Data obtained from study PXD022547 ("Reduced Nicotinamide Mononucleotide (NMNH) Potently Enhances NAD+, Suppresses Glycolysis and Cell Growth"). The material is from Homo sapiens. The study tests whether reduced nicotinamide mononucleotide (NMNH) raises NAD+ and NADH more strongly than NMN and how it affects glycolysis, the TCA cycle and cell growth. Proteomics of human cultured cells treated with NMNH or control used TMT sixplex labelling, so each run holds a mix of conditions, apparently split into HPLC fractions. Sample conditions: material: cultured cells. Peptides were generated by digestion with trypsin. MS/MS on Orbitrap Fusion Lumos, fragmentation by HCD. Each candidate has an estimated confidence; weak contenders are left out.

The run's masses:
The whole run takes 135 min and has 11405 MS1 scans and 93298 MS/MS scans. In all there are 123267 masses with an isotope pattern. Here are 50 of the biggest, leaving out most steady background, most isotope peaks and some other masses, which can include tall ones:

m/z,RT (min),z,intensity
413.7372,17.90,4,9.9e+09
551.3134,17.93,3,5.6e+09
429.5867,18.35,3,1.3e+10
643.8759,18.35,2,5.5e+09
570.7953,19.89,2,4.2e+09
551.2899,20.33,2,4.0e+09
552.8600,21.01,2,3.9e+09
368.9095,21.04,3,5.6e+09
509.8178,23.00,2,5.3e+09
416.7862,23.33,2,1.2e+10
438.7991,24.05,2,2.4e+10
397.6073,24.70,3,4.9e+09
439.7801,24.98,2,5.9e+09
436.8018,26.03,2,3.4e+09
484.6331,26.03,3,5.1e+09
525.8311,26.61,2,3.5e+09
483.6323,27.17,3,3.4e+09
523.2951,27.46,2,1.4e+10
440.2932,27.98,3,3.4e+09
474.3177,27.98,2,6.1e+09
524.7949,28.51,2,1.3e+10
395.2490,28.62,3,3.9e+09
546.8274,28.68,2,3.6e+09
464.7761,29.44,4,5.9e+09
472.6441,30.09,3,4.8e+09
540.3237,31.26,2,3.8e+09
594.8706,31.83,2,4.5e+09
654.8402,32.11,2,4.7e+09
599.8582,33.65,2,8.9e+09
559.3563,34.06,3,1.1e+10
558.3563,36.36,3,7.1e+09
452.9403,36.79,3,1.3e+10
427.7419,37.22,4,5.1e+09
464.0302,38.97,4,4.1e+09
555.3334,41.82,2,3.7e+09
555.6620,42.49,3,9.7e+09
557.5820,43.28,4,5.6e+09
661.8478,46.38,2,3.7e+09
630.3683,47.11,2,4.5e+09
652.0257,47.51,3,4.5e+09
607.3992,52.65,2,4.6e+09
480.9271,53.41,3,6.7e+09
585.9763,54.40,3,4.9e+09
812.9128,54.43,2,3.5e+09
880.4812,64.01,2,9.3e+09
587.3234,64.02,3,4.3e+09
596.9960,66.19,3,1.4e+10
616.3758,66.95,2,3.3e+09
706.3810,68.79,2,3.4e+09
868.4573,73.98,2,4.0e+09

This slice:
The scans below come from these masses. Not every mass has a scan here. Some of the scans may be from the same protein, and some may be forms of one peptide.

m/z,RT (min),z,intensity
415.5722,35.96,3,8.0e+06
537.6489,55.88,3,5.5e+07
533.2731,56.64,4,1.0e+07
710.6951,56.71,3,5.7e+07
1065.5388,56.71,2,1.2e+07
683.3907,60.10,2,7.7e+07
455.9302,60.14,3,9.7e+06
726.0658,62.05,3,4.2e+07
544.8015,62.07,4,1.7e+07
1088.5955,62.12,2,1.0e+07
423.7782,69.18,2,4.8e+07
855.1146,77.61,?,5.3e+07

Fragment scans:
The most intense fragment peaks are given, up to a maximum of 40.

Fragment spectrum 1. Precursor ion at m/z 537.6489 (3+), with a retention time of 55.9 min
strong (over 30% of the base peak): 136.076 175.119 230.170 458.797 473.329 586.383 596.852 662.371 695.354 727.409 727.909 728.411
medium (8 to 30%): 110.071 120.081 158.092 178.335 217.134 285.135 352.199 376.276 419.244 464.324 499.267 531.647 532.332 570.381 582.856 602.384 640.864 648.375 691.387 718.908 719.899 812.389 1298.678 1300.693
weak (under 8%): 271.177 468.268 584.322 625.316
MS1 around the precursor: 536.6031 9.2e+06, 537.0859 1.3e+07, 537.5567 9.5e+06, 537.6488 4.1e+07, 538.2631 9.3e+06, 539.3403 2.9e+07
Peak identities: 175.119 y1 +R, 419.244 y3 +MI, 695.354 y5 +FE, 584.322 y7^2 +K[TMT6plex]D, 640.864 y8^2 +L, 458.797 b4^2, 532.332 b5^2 +F, 596.852 b6^2 +E, 662.371 b7^2 +M, 718.908 b8^2 +I, 158.092 y1-NH3, 271.177 y2-NH3, 531.647 precursor-H2O^3, 120.081 imm(F), 230.170 intact tag
Likeliest peptide: [TMT6plex]-TLK[TMT6plex]DFEMIR (0.99)
From: Mitochondrial intermediate peptidase (MIPEP, Q99797)

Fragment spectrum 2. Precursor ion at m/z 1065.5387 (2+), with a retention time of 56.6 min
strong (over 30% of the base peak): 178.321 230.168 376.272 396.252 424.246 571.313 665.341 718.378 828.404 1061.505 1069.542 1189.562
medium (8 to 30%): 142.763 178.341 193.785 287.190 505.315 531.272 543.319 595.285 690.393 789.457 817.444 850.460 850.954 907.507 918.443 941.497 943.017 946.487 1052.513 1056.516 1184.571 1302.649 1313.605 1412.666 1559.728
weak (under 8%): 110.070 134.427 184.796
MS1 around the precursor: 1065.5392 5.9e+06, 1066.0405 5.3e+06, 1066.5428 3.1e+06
Peak identities: 376.272 y1 +K[TMT6plex], 505.315 y2 +E, 665.341 y3 +C[Carbamidomethyl], 828.404 y4 +Y, 941.497 y5 +I, 1069.542 y6 +Q, 1184.571 y7 +D, 1313.605 y8 +E, 1412.666 y9 +V, 1559.728 y10 +F, 287.190 b1 +[TMT6plex]-G, 424.246 b2 +H, 571.313 b3 +F, 718.378 b4 +F, 817.444 b5 +V, 946.487 b6 +E, 1061.505 b7 +D, 1189.562 b8 +Q, 595.285 b8^2, 1302.649 b9 +I, 1052.513 y6-NH3, 396.252 a2, 543.319 a3, 789.457 a5, 1056.516 precursor-H2O^2, 110.070 imm(H), 230.168 intact tag
Likeliest peptide: [TMT6plex]-GHFFVEDQIYC[Carbamidomethyl]EK[TMT6plex] (0.99)
From: PDZ and LIM domain protein 1 (PDLIM1, O00151)

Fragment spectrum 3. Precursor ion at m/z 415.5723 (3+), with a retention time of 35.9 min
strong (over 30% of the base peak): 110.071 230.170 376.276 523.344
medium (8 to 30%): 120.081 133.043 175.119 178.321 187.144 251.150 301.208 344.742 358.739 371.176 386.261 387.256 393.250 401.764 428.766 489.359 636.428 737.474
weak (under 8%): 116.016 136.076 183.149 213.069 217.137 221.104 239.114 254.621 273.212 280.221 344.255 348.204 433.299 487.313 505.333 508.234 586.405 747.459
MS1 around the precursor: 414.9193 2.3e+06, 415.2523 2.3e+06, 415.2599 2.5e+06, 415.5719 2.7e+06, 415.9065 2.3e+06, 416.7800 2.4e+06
Peak identities: 376.276 y1 +K[TMT6plex], 523.344 y2 +F, 636.428 y3 +I, 737.474 y4 +T, 371.176 b3 +C[Carbamidomethyl]PL, 508.234 b4 +H, 254.621 b4^2, 505.333 y2-H2O, 428.766 y5-H2O^2, 133.043 a1, 221.104 int HT-H2O, 239.114 int HT, 251.150 int LH, 348.204 int PLH, 110.071 imm(H), 120.081 imm(F), 230.170 intact tag
Likeliest peptide: C[Carbamidomethyl]PLHTIFK[TMT6plex] (0.99)
From: 6-phosphofructo-2-kinase/fructose-2,6-bisphosphatase 2 (PFKFB2, O60825)

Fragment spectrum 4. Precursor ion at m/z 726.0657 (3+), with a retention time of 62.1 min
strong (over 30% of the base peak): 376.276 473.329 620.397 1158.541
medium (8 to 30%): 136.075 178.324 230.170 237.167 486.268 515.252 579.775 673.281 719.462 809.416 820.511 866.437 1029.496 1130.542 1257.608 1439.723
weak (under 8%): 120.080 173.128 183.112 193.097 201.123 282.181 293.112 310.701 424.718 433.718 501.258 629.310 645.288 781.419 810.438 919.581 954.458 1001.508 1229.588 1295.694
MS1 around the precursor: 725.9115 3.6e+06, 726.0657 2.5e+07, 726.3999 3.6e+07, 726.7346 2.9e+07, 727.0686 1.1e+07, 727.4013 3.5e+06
Peak identities: 376.276 y1 +K[TMT6plex], 473.329 y2 +P, 237.167 y2^2, 620.397 y3 +F, 310.701 y3^2, 719.462 y4 +V, 820.511 y5 +T, 919.581 y6 +V, 486.268 b4, 809.416 b7 +PPE, 866.437 b8 +G, 433.718 b8^2, 1029.496 b9 +Y, 515.252 b9^2, 1158.541 b10 +E, 579.775 b10^2, 1257.608 b11 +V, 629.310 b11^2, 424.718 b8-H2O^2, 1439.723 b13-H2O, 781.419 a7, 1001.508 a9, 1130.542 a10, 173.128 int VT-CO, 183.112 int VT-H2O, 201.123 int VT, 293.112 int YE, 673.281 int PPEGYE, 120.080 imm(F), 136.075 imm(Y), 230.170 intact tag
Likeliest peptide: ERVTPPEGYEVVTVFPK[TMT6plex] (0.99)
From: PDZ and LIM domain protein 1 (PDLIM1, O00151)

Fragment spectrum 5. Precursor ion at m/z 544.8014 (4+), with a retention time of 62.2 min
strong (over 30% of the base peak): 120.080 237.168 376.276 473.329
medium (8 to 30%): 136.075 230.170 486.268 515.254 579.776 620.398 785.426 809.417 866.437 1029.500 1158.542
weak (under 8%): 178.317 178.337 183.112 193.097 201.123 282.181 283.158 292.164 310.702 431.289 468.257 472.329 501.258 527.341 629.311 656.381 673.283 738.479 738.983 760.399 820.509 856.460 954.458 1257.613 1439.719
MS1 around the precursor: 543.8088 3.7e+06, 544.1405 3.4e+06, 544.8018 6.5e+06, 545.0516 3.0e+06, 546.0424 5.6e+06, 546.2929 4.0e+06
The same neutral mass as scan 4, in a different charge state and at about the same time. The peaks in common include that scan's b11, b11^2, y1, y2, y2^2, y3, y3^2 and y5.
Peak identities: 376.276 y1 +K[TMT6plex], 473.329 y2 +P, 237.168 y2^2, 620.398 y3 +F, 310.702 y3^2, 820.509 y5 +TV, 486.268 b4, 292.164 b5^2 +P, 809.417 b7 +PE, 866.437 b8 +G, 1029.500 b9 +Y, 515.254 b9^2, 1158.542 b10 +E, 579.776 b10^2, 1257.613 b11 +V, 629.311 b11^2, 468.257 b4-H2O, 283.158 b5-H2O^2, 1439.719 b13-H2O, 183.112 int VT-H2O, 201.123 int VT, 673.283 int PPEGYE, 120.080 imm(F), 136.075 imm(Y), 230.170 intact tag
Likeliest peptide: ERVTPPEGYEVVTVFPK[TMT6plex] (0.99)
From: PDZ and LIM domain protein 1 (PDLIM1, O00151)

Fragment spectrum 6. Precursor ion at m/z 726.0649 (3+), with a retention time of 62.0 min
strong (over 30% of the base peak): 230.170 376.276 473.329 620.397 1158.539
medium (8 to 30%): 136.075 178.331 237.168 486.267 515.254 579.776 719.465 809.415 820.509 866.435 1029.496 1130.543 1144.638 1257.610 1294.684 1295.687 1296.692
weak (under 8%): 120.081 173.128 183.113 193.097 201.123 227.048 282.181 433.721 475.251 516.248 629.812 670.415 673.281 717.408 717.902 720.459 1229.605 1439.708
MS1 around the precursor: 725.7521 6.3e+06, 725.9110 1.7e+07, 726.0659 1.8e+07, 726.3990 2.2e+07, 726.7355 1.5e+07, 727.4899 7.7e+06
Same precursor as scan 4 and at about the same time. Recurring here: that scan's b10^2, b11, y1, y2, y2^2, y3, y4 and y5.
Peak identities: 376.276 y1 +K[TMT6plex], 473.329 y2 +P, 237.168 y2^2, 620.397 y3 +F, 719.465 y4 +V, 820.509 y5 +T, 486.267 b4, 809.415 b7 +PPE, 866.435 b8 +G, 433.721 b8^2, 1029.496 b9 +Y, 515.254 b9^2, 1158.539 b10 +E, 579.776 b10^2, 1257.610 b11 +V, 1439.708 b13-H2O, 1130.543 a10, 173.128 int VT-CO, 183.113 int VT-H2O, 201.123 int VT, 673.281 int PPEGYE, 120.081 imm(F), 136.075 imm(Y), 230.170 intact tag
Likeliest peptide: ERVTPPEGYEVVTVFPK[TMT6plex] (0.99)
From: PDZ and LIM domain protein 1 (PDLIM1, O00151)

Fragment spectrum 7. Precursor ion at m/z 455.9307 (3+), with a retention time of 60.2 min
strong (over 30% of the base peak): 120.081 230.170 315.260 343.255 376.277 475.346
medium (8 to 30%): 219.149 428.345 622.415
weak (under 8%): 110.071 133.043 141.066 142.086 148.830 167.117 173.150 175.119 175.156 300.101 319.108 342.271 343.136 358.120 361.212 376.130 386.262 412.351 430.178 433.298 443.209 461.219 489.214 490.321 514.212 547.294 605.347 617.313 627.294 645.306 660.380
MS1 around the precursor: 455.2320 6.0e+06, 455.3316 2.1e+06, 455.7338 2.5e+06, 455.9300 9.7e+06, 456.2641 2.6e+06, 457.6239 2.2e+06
Peak identities: 376.277 y1 +K[TMT6plex], 475.346 y2 +V, 622.415 y3 +F, 319.108 b3 +C[Carbamidomethyl]GT, 376.130 b4 +G, 489.214 b5 +I, 645.306 b7 +VG, 358.120 b4-H2O, 627.294 b7-H2O, 133.043 a1, 461.219 a5, 617.313 a7, 120.081 imm(F), 230.170 intact tag
Likeliest peptide: C[Carbamidomethyl]GTGIVGVFVK[TMT6plex] (0.99)
From: PDZ and LIM domain protein 1 (PDLIM1, O00151)

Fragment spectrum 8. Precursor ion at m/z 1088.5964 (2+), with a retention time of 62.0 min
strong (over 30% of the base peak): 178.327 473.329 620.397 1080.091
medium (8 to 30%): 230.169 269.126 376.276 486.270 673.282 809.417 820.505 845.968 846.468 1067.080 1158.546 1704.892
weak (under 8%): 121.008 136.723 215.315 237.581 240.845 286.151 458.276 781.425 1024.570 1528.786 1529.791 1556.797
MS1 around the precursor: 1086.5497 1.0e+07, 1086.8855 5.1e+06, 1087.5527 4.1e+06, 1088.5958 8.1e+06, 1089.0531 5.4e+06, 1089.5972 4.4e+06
Same neutral mass as scan 5, in a different charge state and at about the same time. Shared peaks include that scan's b4, b7, b10, y1, y2 and y3.
Peak identities: 376.276 y1 +K[TMT6plex], 473.329 y2 +P, 620.397 y3 +F, 845.968 y13^2, 286.151 b2 +ER, 486.270 b4 +VT, 809.417 b7 +PPE, 1158.546 b10 +GYE, 1556.797 b14, 269.126 b2-NH3, 458.276 a4, 781.425 a7, 1080.091 precursor-NH3^2, 673.282 int PPEGYE, 230.169 intact tag, 846.468 y13^2 13C
Likeliest peptide: ERVTPPEGYEVVTVFPK[TMT6plex] (0.99)
From: PDZ and LIM domain protein 1 (PDLIM1, O00151)

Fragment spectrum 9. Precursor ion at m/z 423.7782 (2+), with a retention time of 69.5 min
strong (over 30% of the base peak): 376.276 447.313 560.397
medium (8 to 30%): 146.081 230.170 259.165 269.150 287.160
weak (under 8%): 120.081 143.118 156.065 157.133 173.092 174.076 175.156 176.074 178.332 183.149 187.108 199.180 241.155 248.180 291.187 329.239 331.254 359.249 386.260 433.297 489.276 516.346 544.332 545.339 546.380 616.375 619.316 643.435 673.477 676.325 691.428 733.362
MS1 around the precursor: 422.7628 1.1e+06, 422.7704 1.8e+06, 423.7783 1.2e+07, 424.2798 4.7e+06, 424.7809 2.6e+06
Peak identities: no assignments
Likeliest peptide: unidentified

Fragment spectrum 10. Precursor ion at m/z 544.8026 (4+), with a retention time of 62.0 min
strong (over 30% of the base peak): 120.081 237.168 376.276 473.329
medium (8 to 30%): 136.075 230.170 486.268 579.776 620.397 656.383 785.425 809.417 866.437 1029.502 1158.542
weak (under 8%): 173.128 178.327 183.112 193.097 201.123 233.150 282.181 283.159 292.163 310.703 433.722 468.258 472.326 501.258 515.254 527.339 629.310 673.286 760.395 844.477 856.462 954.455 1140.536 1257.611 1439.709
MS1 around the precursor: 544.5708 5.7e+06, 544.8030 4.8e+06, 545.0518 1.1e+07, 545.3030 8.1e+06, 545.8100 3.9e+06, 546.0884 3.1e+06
The same neutral mass as scan 8, at another charge and at about the same time. The peaks in common include scan 8's b4, b7, b10, y1, y2 and y3.
Peak identities: 376.276 y1 +K[TMT6plex], 473.329 y2 +P, 237.168 y2^2, 620.397 y3 +F, 310.703 y3^2, 486.268 b4, 292.163 b5^2 +P, 809.417 b7 +PE, 866.437 b8 +G, 433.722 b8^2, 1029.502 b9 +Y, 515.254 b9^2, 1158.542 b10 +E, 579.776 b10^2, 1257.611 b11 +V, 629.310 b11^2, 468.258 b4-H2O, 283.159 b5-H2O^2, 1140.536 b10-H2O, 1439.709 b13-H2O, 173.128 int VT-CO, 183.112 int VT-H2O, 201.123 int VT, 673.286 int PPEGYE, 120.081 imm(F), 136.075 imm(Y), 230.170 intact tag
Likeliest peptide: ERVTPPEGYEVVTVFPK[TMT6plex] (0.99)
From: PDZ and LIM domain protein 1 (PDLIM1, O00151)

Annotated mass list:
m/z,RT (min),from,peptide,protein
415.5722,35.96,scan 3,C[Carbamidomethyl]PLHTIFK[TMT6plex],PFKFB2
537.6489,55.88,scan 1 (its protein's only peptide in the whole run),[TMT6plex]-TLK[TMT6plex]DFEMIR,MIPEP (rests on one peptide)
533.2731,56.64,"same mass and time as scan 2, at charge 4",[TMT6plex]-GHFFVEDQIYC[Carbamidomethyl]EK[TMT6plex],PDLIM1
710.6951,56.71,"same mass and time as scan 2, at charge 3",[TMT6plex]-GHFFVEDQIYC[Carbamidomethyl]EK[TMT6plex],PDLIM1
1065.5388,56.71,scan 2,[TMT6plex]-GHFFVEDQIYC[Carbamidomethyl]EK[TMT6plex],PDLIM1
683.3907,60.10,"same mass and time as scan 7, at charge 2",C[Carbamidomethyl]GTGIVGVFVK[TMT6plex],PDLIM1
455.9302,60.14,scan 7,C[Carbamidomethyl]GTGIVGVFVK[TMT6plex],PDLIM1
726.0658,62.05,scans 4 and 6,ERVTPPEGYEVVTVFPK[TMT6plex],PDLIM1
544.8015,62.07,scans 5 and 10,ERVTPPEGYEVVTVFPK[TMT6plex],PDLIM1
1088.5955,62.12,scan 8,ERVTPPEGYEVVTVFPK[TMT6plex],PDLIM1
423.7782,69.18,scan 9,no label,-
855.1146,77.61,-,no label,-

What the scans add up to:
- Scans 2, 4, 5, 6, 7, 8 and 10: 3 peptides of PDZ and LIM domain protein 1 (PDLIM1, O00151). These scans cover residues 263-273, 297-309 and 313-329 of its 329 residues.